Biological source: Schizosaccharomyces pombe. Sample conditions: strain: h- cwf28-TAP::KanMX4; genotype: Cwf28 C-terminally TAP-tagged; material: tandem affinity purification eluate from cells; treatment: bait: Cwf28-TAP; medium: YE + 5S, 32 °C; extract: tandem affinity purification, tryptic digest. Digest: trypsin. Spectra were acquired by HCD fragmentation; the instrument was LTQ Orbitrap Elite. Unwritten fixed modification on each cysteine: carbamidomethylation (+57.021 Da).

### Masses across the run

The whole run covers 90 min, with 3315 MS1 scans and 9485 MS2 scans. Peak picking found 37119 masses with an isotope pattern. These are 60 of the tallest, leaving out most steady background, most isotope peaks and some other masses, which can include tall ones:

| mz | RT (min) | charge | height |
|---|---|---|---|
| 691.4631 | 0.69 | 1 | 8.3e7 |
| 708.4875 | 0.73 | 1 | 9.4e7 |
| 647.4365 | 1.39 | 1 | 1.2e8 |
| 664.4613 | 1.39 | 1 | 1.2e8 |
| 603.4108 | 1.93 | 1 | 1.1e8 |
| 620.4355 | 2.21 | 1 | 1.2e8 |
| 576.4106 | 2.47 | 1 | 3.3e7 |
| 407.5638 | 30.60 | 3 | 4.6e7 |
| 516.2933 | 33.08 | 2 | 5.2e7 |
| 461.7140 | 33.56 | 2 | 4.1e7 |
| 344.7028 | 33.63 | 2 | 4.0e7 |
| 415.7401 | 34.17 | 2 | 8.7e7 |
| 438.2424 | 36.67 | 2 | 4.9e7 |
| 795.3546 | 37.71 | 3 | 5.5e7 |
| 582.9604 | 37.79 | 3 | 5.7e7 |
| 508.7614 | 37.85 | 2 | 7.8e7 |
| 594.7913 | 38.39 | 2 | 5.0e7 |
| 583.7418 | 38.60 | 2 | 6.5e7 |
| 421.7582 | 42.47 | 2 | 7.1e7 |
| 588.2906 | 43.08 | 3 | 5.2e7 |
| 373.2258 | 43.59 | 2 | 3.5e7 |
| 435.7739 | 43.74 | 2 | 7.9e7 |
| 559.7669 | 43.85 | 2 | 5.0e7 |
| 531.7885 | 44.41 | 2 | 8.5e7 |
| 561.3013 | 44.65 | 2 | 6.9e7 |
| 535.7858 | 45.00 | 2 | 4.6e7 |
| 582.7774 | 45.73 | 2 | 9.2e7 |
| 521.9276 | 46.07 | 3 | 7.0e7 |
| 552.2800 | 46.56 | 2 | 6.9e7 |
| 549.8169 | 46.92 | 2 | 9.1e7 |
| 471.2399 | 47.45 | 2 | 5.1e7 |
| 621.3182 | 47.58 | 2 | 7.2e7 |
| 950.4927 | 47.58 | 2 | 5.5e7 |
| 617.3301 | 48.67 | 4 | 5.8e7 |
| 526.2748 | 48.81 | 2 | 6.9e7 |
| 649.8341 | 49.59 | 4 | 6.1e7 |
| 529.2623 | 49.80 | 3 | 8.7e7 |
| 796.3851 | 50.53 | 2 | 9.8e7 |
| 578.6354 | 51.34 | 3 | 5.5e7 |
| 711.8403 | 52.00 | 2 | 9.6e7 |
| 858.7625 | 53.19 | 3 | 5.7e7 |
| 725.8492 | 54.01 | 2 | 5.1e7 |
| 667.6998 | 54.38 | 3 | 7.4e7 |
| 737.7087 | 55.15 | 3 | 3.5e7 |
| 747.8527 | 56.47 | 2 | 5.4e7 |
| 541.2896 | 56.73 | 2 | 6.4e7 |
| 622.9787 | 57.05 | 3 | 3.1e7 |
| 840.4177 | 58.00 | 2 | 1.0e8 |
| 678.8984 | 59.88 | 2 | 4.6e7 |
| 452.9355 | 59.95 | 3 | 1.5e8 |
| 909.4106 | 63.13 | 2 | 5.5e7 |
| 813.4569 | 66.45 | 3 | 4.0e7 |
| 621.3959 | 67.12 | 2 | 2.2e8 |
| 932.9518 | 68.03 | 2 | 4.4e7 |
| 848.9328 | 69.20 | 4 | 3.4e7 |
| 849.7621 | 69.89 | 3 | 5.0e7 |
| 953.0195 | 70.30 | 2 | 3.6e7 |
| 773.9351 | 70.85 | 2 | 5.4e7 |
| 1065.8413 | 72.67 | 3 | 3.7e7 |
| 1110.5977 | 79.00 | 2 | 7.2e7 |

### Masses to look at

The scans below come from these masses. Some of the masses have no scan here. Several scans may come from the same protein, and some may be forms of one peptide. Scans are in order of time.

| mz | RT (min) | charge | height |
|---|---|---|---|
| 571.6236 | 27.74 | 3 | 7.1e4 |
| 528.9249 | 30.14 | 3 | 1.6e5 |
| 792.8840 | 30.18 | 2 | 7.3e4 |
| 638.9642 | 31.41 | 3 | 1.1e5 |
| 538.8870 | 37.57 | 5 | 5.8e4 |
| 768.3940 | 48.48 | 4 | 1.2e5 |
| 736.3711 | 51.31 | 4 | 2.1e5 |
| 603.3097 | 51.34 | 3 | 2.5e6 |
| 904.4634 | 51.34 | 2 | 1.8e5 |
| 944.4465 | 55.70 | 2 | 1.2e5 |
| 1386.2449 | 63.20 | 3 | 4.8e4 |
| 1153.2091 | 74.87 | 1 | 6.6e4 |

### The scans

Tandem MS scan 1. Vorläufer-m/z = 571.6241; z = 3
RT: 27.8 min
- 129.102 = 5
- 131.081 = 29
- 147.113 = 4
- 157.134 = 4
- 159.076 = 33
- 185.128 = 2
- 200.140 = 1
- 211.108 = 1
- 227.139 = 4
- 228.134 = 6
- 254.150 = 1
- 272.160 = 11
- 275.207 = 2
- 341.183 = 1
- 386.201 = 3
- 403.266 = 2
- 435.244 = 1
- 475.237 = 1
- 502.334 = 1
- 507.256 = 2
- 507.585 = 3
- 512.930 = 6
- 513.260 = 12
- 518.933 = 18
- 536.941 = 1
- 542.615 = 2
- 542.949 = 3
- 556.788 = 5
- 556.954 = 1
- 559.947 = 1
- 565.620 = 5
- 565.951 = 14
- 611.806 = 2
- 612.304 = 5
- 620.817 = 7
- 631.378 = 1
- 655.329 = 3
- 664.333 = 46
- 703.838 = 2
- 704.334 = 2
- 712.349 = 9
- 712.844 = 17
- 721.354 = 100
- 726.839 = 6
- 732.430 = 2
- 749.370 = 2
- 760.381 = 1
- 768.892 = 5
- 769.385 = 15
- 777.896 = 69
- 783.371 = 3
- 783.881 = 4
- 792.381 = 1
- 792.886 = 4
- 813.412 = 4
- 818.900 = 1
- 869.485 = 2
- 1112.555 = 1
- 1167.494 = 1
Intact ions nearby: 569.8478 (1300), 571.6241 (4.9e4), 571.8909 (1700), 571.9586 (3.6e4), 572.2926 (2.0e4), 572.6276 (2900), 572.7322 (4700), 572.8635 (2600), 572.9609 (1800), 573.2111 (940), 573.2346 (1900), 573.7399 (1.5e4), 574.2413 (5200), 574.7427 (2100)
Peak labels: 147.113 (y1) | 275.207 (y2) | 403.266 (y3) | 502.334 (y4) | 631.378 (y5) | 732.430 (y6) | 869.485 (y7) | 435.244 (y7^2+) | 556.788 (y9^2+) | 620.817 (y10^2+) | 664.333 (y11^2+) | 721.354 (y12^2+) | 777.896 (y13^2+) | 518.933 (y13^3+) | 813.412 (y14^2+) | 542.615 (y14^3+) | 159.076 (b2) | 272.160 (b3) | 386.201 (b4) | 783.881 (b14^2+) | 129.102 (y1-H2O) | 611.806 (y10-H2O^2+) | 612.304 (y10-NH3^2+) | 655.329 (y11-H2O^2+) | 712.349 (y12-H2O^2+) | 712.844 (y12-NH3^2+) | 768.892 (y13-H2O^2+) | 769.385 (y13-NH3^2+) | 254.150 (b3-H2O) | 131.081 (a2) | 565.620 (prec-H2O^3+) | 565.951 (prec-NH3^3+) | 157.134 (internal AL-CO) | 185.128 (internal AL) | 200.140 (internal LN-CO) | 228.134 (internal LN) | 542.949 (y14^3+ iso1)
Hits:
  SALNSQNEHTEVQKK [99%]
Protein: Pre-mRNA-splicing factor cwf28 (cwf28, O43031)

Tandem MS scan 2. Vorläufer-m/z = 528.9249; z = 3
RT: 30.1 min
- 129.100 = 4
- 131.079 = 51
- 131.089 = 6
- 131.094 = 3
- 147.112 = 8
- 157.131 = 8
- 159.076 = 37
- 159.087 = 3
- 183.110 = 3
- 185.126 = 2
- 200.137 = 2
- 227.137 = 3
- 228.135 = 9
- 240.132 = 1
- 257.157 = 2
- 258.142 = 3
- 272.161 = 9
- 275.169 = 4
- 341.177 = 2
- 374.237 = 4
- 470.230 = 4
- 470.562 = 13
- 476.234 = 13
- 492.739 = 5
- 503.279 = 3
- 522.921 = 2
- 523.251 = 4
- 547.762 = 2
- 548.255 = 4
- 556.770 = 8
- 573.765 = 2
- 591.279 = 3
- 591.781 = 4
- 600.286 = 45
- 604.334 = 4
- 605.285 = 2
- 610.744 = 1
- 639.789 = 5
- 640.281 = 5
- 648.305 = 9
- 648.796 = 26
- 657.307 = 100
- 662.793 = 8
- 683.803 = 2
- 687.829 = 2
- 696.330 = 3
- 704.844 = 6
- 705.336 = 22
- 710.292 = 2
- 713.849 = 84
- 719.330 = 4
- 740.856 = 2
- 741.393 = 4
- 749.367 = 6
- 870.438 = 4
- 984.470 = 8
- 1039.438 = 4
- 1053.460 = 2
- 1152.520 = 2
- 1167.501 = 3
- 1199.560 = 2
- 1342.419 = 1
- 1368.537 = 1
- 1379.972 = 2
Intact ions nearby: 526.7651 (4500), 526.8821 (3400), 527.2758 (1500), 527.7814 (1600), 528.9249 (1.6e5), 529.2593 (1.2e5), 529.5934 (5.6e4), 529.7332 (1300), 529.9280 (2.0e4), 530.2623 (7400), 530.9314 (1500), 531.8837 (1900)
Relative to scan 1, the neutral mass is about 128.10 Da lighter. Shared peaks include that scan's b2, b3 and y1. Shifted by that mass: that scan's y3 to 275.169 (y2 here), y4 to 374.237 (y3 here), y5 to 503.279 (y4 here), y6 to 604.334 (y5 here), y7 to 741.393 (y6 here).
Peak labels: 147.112 (y1) | 275.169 (y2) | 374.237 (y3) | 503.279 (y4) | 604.334 (y5) | 741.393 (y6) | 870.438 (y7) | 984.470 (y8) | 492.739 (y8^2+) | 556.770 (y9^2+) | 1199.560 (y10) | 600.286 (y10^2+) | 657.307 (y11^2+) | 713.849 (y12^2+) | 476.234 (y12^3+) | 749.367 (y13^2+) | 159.076 (b2) | 272.161 (b3) | 258.142 (y2-NH3) | 547.762 (y9-H2O^2+) | 548.255 (y9-NH3^2+) | 591.279 (y10-H2O^2+) | 591.781 (y10-NH3^2+) | 648.305 (y11-H2O^2+) | 648.796 (y11-NH3^2+) | 704.844 (y12-H2O^2+) | 705.336 (y12-NH3^2+) | 740.856 (y13-NH3^2+) | 131.079 (a2) | 522.921 (prec-H2O^3+) | 523.251 (prec-NH3^3+) | 185.126 (internal AL) | 200.137 (internal LN-CO) | 228.135 (internal LN)
Hits:
  SALNSQNEHTEVQK [99%]
Protein: Pre-mRNA-splicing factor cwf28 (cwf28, O43031)

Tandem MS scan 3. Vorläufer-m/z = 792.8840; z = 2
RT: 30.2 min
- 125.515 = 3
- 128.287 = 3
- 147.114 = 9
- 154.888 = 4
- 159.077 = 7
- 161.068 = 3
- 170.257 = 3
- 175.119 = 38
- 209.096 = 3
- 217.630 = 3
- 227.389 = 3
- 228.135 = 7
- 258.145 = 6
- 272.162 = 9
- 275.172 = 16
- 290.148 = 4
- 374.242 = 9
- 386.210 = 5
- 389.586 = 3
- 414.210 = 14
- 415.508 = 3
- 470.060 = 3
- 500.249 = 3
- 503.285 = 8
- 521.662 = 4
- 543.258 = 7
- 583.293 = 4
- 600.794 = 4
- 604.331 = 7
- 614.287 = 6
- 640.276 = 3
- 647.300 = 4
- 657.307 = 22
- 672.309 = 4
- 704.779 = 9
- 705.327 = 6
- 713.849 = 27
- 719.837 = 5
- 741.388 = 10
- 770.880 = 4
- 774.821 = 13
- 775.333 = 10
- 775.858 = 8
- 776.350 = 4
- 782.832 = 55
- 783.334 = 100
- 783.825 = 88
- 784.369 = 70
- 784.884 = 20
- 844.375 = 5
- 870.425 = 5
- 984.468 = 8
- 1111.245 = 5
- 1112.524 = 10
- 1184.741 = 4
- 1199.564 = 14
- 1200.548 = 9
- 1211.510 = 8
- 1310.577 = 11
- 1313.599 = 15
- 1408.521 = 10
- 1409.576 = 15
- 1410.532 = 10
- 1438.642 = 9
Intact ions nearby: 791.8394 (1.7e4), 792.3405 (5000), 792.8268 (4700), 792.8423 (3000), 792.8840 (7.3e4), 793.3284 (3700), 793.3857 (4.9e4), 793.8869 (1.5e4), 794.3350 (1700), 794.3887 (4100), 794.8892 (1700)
The same neutral mass as scan 2, in a different charge state and at about the same time. Shared peaks include scan 2's y4, y5, y6, y7, y8, y10, y11^2+ and y12^2+.
Peak labels: 147.114 (y1) | 275.172 (y2) | 374.242 (y3) | 503.285 (y4) | 604.331 (y5) | 741.388 (y6) | 870.425 (y7) | 984.468 (y8) | 1112.524 (y9) | 1199.564 (y10) | 1313.599 (y11) | 657.307 (y11^2+) | 713.849 (y12^2+) | 159.077 (b2) | 272.162 (b3) | 386.210 (b4) | 844.375 (b8) | 1211.510 (b11) | 1310.577 (b12) | 1438.642 (b13) | 719.837 (b13^2+) | 258.145 (y2-NH3) | 705.327 (y12-NH3^2+) | 583.293 (b6-H2O) | 647.300 (b12-NH3^2+) | 784.369 (prec-NH3^2+)
Hits:
  SALNSQNEHTEVQK [99%]
Protein: Pre-mRNA-splicing factor cwf28 (cwf28, O43031)

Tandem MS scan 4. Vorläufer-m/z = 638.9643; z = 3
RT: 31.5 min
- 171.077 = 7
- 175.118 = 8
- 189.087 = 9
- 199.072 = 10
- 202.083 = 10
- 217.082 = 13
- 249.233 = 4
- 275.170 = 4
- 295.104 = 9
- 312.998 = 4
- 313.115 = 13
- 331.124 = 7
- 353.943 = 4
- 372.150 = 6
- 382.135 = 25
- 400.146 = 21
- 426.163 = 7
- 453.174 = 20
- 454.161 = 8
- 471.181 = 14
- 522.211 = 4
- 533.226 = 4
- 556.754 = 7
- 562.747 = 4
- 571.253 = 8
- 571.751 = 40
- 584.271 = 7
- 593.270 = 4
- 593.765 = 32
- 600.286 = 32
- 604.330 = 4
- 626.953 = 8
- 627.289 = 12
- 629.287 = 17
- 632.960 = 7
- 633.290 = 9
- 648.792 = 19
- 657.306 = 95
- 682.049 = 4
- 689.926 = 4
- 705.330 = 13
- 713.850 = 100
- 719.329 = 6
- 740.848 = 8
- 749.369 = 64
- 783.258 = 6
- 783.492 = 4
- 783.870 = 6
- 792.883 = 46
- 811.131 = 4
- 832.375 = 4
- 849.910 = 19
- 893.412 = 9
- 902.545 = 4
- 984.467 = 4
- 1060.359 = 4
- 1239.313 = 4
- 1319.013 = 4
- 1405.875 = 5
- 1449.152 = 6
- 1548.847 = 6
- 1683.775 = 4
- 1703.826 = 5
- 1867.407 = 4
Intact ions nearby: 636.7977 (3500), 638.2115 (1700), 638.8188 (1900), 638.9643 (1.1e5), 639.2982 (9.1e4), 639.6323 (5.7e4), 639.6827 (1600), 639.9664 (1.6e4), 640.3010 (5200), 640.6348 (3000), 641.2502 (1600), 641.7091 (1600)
Against scan 3, this peptide measures about 330.12 Da heavier. Shared peaks include that scan's y2, y5, y8, y11^2+ and y12^2+.
Peak labels: 275.170 (y2) | 604.330 (y5) | 984.467 (y8) | 600.286 (y10^2+) | 657.306 (y11^2+) | 713.850 (y12^2+) | 749.369 (y13^2+) | 792.883 (y14^2+) | 849.910 (y15^2+) | 893.412 (y16^2+) | 217.082 (b2) | 331.124 (b3) | 648.792 (y11-NH3^2+) | 705.330 (y12-NH3^2+) | 740.848 (y13-NH3^2+) | 783.870 (y14-H2O^2+) | 199.072 (b2-H2O) | 313.115 (b3-H2O) | 400.146 (b4-H2O) | 471.181 (b5-H2O) | 584.271 (b6-H2O) | 189.087 (a2) | 632.960 (prec-H2O^3+) | 633.290 (prec-NH3^3+) | 202.083 (internal SN) | 372.150 (internal QNE)
Hits:
  ESNSALNSQNEHTEVQK [99%]
Protein: Pre-mRNA-splicing factor cwf28 (cwf28, O43031)

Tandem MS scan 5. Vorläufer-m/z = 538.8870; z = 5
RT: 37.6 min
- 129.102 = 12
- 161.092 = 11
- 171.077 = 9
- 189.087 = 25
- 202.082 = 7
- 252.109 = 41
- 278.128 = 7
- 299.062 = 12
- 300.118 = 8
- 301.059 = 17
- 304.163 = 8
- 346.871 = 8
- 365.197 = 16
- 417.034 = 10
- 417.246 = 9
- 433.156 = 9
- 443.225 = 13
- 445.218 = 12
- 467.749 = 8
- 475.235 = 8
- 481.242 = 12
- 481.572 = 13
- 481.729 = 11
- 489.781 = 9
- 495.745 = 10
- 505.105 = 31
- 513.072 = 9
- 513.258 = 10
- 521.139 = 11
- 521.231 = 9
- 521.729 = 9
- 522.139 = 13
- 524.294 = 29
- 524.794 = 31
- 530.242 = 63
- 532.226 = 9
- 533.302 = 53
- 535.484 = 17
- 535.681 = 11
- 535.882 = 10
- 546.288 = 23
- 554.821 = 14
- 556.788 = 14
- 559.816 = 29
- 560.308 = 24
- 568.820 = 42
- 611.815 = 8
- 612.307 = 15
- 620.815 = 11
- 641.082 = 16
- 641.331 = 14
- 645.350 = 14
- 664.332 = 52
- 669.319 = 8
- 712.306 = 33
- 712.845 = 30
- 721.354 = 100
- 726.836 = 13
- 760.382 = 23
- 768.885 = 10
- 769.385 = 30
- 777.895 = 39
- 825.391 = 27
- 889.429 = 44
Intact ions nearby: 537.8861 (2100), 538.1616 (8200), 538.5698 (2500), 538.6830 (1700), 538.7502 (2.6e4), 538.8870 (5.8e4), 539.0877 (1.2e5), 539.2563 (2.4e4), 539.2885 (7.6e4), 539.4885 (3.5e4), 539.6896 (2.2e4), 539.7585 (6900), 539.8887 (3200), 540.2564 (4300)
Against scan 1, this peptide measures about 977.55 Da heavier. Recurring here: that scan's y9^2+, y10^2+, y11^2+, y12^2+ and y13^2+.
Peak labels: 556.788 (y9^2+) | 620.815 (y10^2+) | 664.332 (y11^2+) | 443.225 (y11^3+) | 721.354 (y12^2+) | 481.242 (y12^3+) | 777.895 (y13^2+) | 489.781 (b9^2+) | 533.302 (b10^2+) | 568.820 (b11^2+) | 129.102 (y1-H2O) | 611.815 (y10-H2O^2+) | 612.307 (y10-NH3^2+) | 712.845 (y12-NH3^2+) | 768.885 (y13-H2O^2+) | 769.385 (y13-NH3^2+) | 524.294 (b10-H2O^2+) | 524.794 (b10-NH3^2+) | 559.816 (b11-H2O^2+) | 560.308 (b11-NH3^2+) | 535.484 (prec-NH3^5+) | 202.082 (internal SN) | 481.572 (y12^3+ iso1) | 535.681 (prec-NH3^5+ iso1) | 535.882 (prec-NH3^5+ iso2)
Hits:
  LPVKPLESNSALNSQNEHTEVQKK [85%]
Protein: Pre-mRNA-splicing factor cwf28 (cwf28, O43031)

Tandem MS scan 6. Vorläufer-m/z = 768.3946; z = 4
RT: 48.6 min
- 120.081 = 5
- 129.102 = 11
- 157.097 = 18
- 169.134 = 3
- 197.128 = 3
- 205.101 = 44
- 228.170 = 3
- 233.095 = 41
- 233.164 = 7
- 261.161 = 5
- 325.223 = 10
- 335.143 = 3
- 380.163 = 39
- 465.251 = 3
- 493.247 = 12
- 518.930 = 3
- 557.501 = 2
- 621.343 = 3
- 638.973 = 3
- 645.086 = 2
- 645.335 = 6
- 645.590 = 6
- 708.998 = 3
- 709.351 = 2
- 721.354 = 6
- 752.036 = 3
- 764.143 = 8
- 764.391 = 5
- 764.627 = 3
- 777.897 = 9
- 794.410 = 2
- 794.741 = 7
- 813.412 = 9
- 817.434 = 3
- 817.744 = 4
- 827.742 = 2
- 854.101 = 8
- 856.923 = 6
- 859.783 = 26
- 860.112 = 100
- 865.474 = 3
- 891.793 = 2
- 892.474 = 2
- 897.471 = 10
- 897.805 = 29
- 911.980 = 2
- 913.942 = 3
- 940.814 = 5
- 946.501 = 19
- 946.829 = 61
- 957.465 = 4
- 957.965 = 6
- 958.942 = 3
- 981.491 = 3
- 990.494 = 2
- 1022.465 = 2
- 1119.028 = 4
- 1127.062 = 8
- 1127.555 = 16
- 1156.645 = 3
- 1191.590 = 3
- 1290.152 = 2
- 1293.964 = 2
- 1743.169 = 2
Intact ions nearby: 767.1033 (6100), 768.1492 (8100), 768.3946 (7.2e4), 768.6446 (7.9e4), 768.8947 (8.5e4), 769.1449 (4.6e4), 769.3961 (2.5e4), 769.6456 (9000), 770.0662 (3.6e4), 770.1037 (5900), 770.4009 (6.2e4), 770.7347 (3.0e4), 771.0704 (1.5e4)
Against scan 1, the neutral mass is about 1357.70 Da heavier. Shared peaks include scan 1's y12^2+, y13^2+, y13^3+ and y14^2+.
Peak labels: 721.354 (y12^2+) | 777.897 (y13^2+) | 518.930 (y13^3+) | 813.412 (y14^2+) | 856.923 (y15^2+) | 957.965 (y17^2+) | 638.973 (y17^3+) | 1022.465 (y18^2+) | 1127.555 (y20^2+) | 752.036 (y20^3+) | 1191.590 (y21^2+) | 794.741 (y21^3+) | 827.742 (y22^3+) | 860.112 (y23^3+) | 897.805 (y24^3+) | 946.829 (y25^3+) | 990.494 (y26^3+) | 233.095 (b2) | 380.163 (b3) | 493.247 (b4) | 1156.645 (b10) | 129.102 (y1-H2O) | 981.491 (y8-NH3) | 1119.028 (y20-NH3^2+) | 205.101 (a2) | 465.251 (a4) | 764.143 (prec-NH3^4+) | 169.134 (internal PV-CO) | 197.128 (internal PV) | 228.170 (internal VK) | 233.164 (internal FL-CO) | 261.161 (internal FL) | 325.223 (internal PVK) | 120.081 (Imm-F) | 764.391 (prec-NH3^4+ iso1)
Hits:
  TMFLPVKPLESN[Deamidated]SALNSQNEHTEVQKK [90%]
Protein: Pre-mRNA-splicing factor cwf28 (cwf28, O43031)

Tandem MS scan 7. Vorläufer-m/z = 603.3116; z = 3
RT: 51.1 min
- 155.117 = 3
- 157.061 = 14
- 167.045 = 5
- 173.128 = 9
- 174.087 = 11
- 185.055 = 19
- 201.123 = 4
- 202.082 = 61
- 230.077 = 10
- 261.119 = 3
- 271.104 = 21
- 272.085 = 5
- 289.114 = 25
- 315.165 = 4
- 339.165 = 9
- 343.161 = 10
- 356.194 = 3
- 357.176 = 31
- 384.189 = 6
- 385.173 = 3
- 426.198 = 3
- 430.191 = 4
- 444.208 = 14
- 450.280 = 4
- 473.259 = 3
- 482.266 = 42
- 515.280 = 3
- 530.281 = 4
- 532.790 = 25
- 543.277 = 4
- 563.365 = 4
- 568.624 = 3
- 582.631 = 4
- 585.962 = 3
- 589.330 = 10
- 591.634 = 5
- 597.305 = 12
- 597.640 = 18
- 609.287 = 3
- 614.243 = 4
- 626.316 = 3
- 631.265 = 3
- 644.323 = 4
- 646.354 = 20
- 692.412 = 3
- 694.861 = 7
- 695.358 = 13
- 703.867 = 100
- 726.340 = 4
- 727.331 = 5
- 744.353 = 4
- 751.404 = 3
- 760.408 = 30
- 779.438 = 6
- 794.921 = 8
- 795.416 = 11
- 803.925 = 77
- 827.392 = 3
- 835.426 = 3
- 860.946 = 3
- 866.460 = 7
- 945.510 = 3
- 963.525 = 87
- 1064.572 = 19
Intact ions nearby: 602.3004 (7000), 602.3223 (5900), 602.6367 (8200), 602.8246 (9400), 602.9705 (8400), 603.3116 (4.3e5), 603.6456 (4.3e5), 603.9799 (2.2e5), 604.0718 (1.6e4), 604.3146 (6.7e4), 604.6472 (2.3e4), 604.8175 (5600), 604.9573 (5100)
Peak labels: 450.280 (y3) | 563.365 (y4) | 692.412 (y5) | 779.438 (y6) | 963.525 (y8) | 482.266 (y8^2+) | 1064.572 (y9) | 532.790 (y9^2+) | 589.330 (y10^2+) | 646.354 (y11^2+) | 703.867 (y12^2+) | 760.408 (y13^2+) | 803.925 (y14^2+) | 860.946 (y15^2+) | 202.082 (b2) | 289.114 (b3) | 631.265 (b6) | 744.353 (b7) | 945.510 (y8-H2O) | 473.259 (y8-H2O^2+) | 694.861 (y12-H2O^2+) | 695.358 (y12-NH3^2+) | 751.404 (y13-H2O^2+) | 794.921 (y14-H2O^2+) | 795.416 (y14-NH3^2+) | 185.055 (b2-NH3) | 271.104 (b3-H2O) | 272.085 (b3-NH3) | 384.189 (b4-H2O) | 385.173 (b4-NH3) | 614.243 (b6-NH3) | 726.340 (b7-H2O) | 727.331 (b7-NH3) | 827.392 (b8-H2O) | 174.087 (a2) | 261.119 (a3) | 597.305 (prec-H2O^3+) | 597.640 (prec-NH3^3+) | 173.128 (internal SI-CO) | 201.123 (internal SI) | 230.077 (internal DN) | 315.165 (internal NSI) | 343.161 (internal IDN) | 430.191 (internal NSID) | 444.208 (internal DNLT)
Hits:
  SNSIDNLTPSSELFRK [99%]
Protein: Pre-mRNA-splicing factor cwf28 (cwf28, O43031)

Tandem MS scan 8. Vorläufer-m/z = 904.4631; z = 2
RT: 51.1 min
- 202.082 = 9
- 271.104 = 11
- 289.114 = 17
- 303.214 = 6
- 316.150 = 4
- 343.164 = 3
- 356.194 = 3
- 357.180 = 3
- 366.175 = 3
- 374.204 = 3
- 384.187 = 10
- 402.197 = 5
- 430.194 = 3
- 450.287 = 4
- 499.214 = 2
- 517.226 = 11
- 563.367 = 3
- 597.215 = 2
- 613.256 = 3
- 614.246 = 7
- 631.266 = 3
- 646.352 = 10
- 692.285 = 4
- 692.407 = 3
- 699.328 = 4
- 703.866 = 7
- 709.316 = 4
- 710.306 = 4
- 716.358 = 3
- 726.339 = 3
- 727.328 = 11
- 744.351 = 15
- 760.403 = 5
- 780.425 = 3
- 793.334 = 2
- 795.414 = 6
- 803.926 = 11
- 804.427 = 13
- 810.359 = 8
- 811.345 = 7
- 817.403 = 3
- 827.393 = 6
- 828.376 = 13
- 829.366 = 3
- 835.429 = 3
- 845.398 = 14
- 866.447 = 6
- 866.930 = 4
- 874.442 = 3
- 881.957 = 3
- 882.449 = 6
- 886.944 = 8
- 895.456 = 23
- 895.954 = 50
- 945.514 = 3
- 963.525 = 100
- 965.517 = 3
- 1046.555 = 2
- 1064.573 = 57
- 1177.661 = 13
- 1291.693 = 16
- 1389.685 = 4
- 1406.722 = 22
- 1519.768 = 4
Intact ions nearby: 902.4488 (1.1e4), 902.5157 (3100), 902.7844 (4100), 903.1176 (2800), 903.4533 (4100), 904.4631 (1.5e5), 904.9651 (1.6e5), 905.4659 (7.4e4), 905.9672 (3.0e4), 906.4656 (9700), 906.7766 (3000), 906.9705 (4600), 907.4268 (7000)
Same neutral mass as scan 7, in a different charge state and at about the same time. The peaks in common include that scan's y4, y5, y8, y9, y11^2+, y12^2+, y13^2+ and y14^2+.
Peak labels: 303.214 (y2) | 450.287 (y3) | 563.367 (y4) | 692.407 (y5) | 963.525 (y8) | 1064.573 (y9) | 1177.661 (y10) | 1291.693 (y11) | 646.352 (y11^2+) | 1406.722 (y12) | 703.866 (y12^2+) | 760.403 (y13^2+) | 803.926 (y14^2+) | 202.082 (b2) | 289.114 (b3) | 402.197 (b4) | 517.226 (b5) | 631.266 (b6) | 744.351 (b7) | 845.398 (b8) | 945.514 (y8-H2O) | 1046.555 (y9-H2O) | 1389.685 (y12-NH3) | 795.414 (y14-NH3^2+) | 271.104 (b3-H2O) | 384.187 (b4-H2O) | 499.214 (b5-H2O) | 613.256 (b6-H2O) | 614.246 (b6-NH3) | 726.339 (b7-H2O) | 727.328 (b7-NH3) | 827.393 (b8-H2O) | 828.376 (b8-NH3) | 374.204 (a4) | 716.358 (a7) | 817.403 (a8) | 895.456 (prec-H2O^2+) | 895.954 (prec-NH3^2+) | 316.150 (internal SID) | 343.164 (internal IDN) | 430.194 (internal NSID) | 804.427 (y14^2+ iso1)
Hits:
  SNSIDNLTPSSELFRK [99%]
Protein: Pre-mRNA-splicing factor cwf28 (cwf28, O43031)

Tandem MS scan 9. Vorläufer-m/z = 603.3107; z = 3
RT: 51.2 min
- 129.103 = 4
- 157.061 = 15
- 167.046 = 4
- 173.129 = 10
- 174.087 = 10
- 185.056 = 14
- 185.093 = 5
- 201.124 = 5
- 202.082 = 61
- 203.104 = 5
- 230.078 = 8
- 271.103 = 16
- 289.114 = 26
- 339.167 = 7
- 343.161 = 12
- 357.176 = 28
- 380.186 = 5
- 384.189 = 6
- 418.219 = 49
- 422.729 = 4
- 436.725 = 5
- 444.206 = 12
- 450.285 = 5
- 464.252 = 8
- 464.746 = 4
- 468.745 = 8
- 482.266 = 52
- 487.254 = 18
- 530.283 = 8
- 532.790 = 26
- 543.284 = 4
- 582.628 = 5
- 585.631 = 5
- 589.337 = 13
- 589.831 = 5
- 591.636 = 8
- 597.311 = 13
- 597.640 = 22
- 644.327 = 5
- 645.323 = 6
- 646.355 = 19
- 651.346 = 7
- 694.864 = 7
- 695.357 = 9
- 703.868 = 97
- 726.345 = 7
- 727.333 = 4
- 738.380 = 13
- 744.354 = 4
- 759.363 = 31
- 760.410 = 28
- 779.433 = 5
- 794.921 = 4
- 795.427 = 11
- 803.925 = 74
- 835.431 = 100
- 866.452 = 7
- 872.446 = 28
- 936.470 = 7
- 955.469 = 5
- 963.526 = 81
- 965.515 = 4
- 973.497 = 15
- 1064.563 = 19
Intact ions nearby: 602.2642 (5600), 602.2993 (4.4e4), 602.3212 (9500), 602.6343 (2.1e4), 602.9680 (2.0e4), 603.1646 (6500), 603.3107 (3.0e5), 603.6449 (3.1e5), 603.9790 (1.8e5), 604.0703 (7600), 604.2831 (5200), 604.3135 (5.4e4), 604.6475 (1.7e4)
Same neutral mass as scan 8, at another charge and at about the same time. Shared peaks include scan 8's b3, b7, y3, y8, y11^2+, y12^2+, y13^2+ and y14^2+.
Peak labels: 450.285 (y3) | 963.526 (y8) | 482.266 (y8^2+) | 532.790 (y9^2+) | 589.337 (y10^2+) | 646.355 (y11^2+) | 703.868 (y12^2+) | 760.410 (y13^2+) | 803.925 (y14^2+) | 202.082 (b2) | 289.114 (b3) | 744.354 (b7) | 129.103 (y1-H2O) | 694.864 (y12-H2O^2+) | 695.357 (y12-NH3^2+) | 794.921 (y14-H2O^2+) | 185.056 (b2-NH3) | 271.103 (b3-H2O) | 384.189 (b4-H2O) | 726.345 (b7-H2O) | 727.333 (b7-NH3) | 174.087 (a2) | 597.311 (prec-H2O^3+) | 597.640 (prec-NH3^3+) | 173.129 (internal SI-CO) | 185.093 (internal PS) | 201.124 (internal SI) | 230.078 (internal DN) | 343.161 (internal IDN) | 444.206 (internal DNLT)
Hits:
  SNSIDNLTPSSELFRK [99%]
Protein: Pre-mRNA-splicing factor cwf28 (cwf28, O43031)

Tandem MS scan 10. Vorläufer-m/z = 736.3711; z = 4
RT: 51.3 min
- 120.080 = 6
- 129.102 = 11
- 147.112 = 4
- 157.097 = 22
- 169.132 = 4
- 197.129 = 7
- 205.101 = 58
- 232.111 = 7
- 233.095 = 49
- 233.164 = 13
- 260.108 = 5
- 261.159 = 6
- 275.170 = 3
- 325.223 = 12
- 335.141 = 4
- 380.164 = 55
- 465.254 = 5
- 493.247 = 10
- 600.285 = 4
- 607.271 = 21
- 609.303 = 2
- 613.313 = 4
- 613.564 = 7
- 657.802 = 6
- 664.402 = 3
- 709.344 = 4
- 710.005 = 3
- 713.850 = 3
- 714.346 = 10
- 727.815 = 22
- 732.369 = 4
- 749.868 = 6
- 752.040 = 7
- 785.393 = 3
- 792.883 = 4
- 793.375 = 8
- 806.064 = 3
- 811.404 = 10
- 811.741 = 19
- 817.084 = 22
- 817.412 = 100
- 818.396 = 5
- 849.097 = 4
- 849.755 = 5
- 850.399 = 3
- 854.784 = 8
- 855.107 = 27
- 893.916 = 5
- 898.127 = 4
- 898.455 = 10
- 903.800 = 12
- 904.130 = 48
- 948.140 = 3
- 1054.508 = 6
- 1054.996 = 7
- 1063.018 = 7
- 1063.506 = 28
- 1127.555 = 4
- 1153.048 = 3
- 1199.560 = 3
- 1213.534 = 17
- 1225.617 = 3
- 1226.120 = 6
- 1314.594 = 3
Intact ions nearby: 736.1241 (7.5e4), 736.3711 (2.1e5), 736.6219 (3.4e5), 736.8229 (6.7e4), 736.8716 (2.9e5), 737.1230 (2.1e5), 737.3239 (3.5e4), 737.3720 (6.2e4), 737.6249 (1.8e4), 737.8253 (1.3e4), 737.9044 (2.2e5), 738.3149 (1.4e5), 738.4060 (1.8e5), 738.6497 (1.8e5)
Compared with scan 6, this peptide measures about 128.09 Da lighter. Shared peaks include that scan's b2, b3 and b4. Shifted by that mass, divided by the ion's charge: that scan's y17^2+ to 893.916 (y16^2+ here), y20^2+ to 1063.506 (y19^2+ here), y20^3+ to 709.344 (y19^3+ here), y21^2+ to 1127.555 (y20^2+ here), y21^3+ to 752.040 (y20^3+ here).
Peak labels: 147.112 (y1) | 275.170 (y2) | 1199.560 (y10) | 600.285 (y10^2+) | 1314.594 (y11) | 657.802 (y11^2+) | 714.346 (y12^2+) | 749.868 (y13^2+) | 793.375 (y14^2+) | 850.399 (y15^2+) | 893.916 (y16^2+) | 1063.506 (y19^2+) | 709.344 (y19^3+) | 1127.555 (y20^2+) | 752.040 (y20^3+) | 1225.617 (y22^2+) | 817.412 (y22^3+) | 855.107 (y23^3+) | 904.130 (y24^3+) | 233.095 (b2) | 380.164 (b3) | 493.247 (b4) | 129.102 (y1-H2O) | 1054.508 (y19-H2O^2+) | 1054.996 (y19-NH3^2+) | 205.101 (a2) | 465.254 (a4) | 169.132 (internal PV-CO) | 197.129 (internal PV) | 233.164 (internal FL-CO) | 261.159 (internal FL) | 325.223 (internal PVK) | 664.402 (internal PVKPLE) | 120.080 (Imm-F) | 1226.120 (y22^2+ iso1)
Hits:
  TMFLPVKPLESNSALN[Deamidated]SQNEHTEVQK [95%]
Protein: Pre-mRNA-splicing factor cwf28 (cwf28, O43031)

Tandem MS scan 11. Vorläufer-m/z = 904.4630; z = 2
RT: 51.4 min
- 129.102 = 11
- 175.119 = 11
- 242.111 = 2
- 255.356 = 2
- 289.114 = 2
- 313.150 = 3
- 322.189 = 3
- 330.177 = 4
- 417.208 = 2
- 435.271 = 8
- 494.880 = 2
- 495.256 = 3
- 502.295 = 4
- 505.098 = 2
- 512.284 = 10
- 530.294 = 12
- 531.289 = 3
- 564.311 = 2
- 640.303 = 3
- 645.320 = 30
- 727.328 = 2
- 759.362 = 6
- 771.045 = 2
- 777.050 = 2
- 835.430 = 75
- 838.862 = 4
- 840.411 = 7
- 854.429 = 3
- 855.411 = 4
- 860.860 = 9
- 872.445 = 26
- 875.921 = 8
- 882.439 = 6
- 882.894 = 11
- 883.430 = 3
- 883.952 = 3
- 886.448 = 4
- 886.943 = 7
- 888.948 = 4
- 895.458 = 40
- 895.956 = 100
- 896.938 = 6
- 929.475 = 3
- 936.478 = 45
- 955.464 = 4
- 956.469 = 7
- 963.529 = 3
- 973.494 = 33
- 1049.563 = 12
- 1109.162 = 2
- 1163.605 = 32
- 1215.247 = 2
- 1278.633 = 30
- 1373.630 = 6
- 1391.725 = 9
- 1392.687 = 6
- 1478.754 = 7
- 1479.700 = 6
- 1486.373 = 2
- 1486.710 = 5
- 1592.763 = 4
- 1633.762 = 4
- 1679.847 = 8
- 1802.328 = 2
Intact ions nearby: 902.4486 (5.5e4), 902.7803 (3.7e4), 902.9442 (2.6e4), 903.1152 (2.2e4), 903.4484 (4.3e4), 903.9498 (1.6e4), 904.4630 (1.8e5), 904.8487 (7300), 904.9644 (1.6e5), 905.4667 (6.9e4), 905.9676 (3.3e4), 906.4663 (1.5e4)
Peak labels: 175.119 (y1) | 322.189 (y2) | 435.271 (y3) | 564.311 (y4) | 835.430 (y7) | 936.478 (y8) | 1049.563 (y9) | 1163.605 (y10) | 1278.633 (y11) | 1391.725 (y12) | 1478.754 (y13) | 840.411 (y15^2+) | 330.177 (b3) | 417.208 (b4) | 530.294 (b5) | 645.320 (b6) | 759.362 (b7) | 872.445 (b8) | 973.494 (b9) | 313.150 (b3-NH3) | 512.284 (b5-H2O) | 854.429 (b8-H2O) | 855.411 (b8-NH3) | 956.469 (b9-NH3) | 502.295 (a5) | 895.458 (prec-H2O^2+) | 895.956 (prec-NH3^2+) | 289.114 (internal SNS)
Hits:
  KSNSIDNLTPSSELFR [99%]
Protein: Pre-mRNA-splicing factor cwf28 (cwf28, O43031)

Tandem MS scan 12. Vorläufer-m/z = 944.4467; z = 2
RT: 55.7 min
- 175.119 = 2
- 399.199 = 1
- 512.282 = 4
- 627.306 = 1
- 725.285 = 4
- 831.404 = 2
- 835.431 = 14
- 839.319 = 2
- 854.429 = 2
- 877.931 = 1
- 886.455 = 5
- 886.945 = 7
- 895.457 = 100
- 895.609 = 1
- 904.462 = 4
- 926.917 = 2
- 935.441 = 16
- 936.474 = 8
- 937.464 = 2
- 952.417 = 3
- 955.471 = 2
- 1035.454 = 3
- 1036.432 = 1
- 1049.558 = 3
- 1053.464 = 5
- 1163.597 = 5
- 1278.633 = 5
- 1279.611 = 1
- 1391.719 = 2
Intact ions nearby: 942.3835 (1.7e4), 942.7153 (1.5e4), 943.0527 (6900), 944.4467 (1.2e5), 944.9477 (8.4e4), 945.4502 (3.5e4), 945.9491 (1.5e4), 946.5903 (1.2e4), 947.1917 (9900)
Against scan 11, the neutral mass is about 79.97 Da heavier. Recurring here: scan 11's y1, y7, y8, y9, y10, y11 and y12. Shifted by that mass: that scan's b6 to 725.285, b7 to 839.319, b8 to 952.417, b9 to 1053.464.
Peak labels: 175.119 (y1) | 835.431 (y7) | 936.474 (y8) | 1049.558 (y9) | 1163.597 (y10) | 1278.633 (y11) | 1391.719 (y12) | 725.285 (b6) | 839.319 (b7) | 952.417 (b8) | 1053.464 (b9) | 831.404 (y15-H3PO4^2+) | 399.199 (b4-H3PO4) | 512.282 (b5-H3PO4) | 627.306 (b6-H3PO4) | 854.429 (b8-H3PO4) | 955.471 (b9-H3PO4) | 1035.454 (b9-H2O) | 1036.432 (b9-NH3) | 895.457 (prec-H3PO4^2+) | 935.441 (prec-H2O^2+)
Hits:
  KS[Phospho]NSIDNLTPSSELFR [50%]
  KSNS[Phospho]IDNLTPSSELFR [45%]
Too few site-determining ions to place the modification firmly.
Protein: Pre-mRNA-splicing factor cwf28 (cwf28, O43031)

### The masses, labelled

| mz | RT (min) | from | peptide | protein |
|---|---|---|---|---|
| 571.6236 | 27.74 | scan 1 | SALNSQNEHTEVQKK | cwf28 |
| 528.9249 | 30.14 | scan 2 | SALNSQNEHTEVQK | cwf28 |
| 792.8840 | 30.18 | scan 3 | SALNSQNEHTEVQK | cwf28 |
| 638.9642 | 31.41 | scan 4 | ESNSALNSQNEHTEVQK | cwf28 |
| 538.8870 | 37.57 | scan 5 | LPVKPLESNSALNSQNEHTEVQKK | cwf28 |
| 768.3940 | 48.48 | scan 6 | TMFLPVKPLESN[Deamidated]SALNSQNEHTEVQKK | cwf28 |
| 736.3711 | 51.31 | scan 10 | TMFLPVKPLESNSALN[Deamidated]SQNEHTEVQK | cwf28 |
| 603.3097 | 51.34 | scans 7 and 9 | SNSIDNLTPSSELFRK | cwf28 |
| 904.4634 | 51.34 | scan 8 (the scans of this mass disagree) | SNSIDNLTPSSELFRK | cwf28 |
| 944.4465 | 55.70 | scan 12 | KS[Phospho]NSIDNLTPSSELFR (site uncertain) | cwf28 |
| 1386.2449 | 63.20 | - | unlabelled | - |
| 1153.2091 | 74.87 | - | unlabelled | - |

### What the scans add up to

- Scans 1, 2, 3, 4, 5, 6, 7, 8, 9, 10, 11 and 12: 8 peptides of Pre-mRNA-splicing factor cwf28 (cwf28, O43031). These scans cover residues 248-290 of its 381 residues.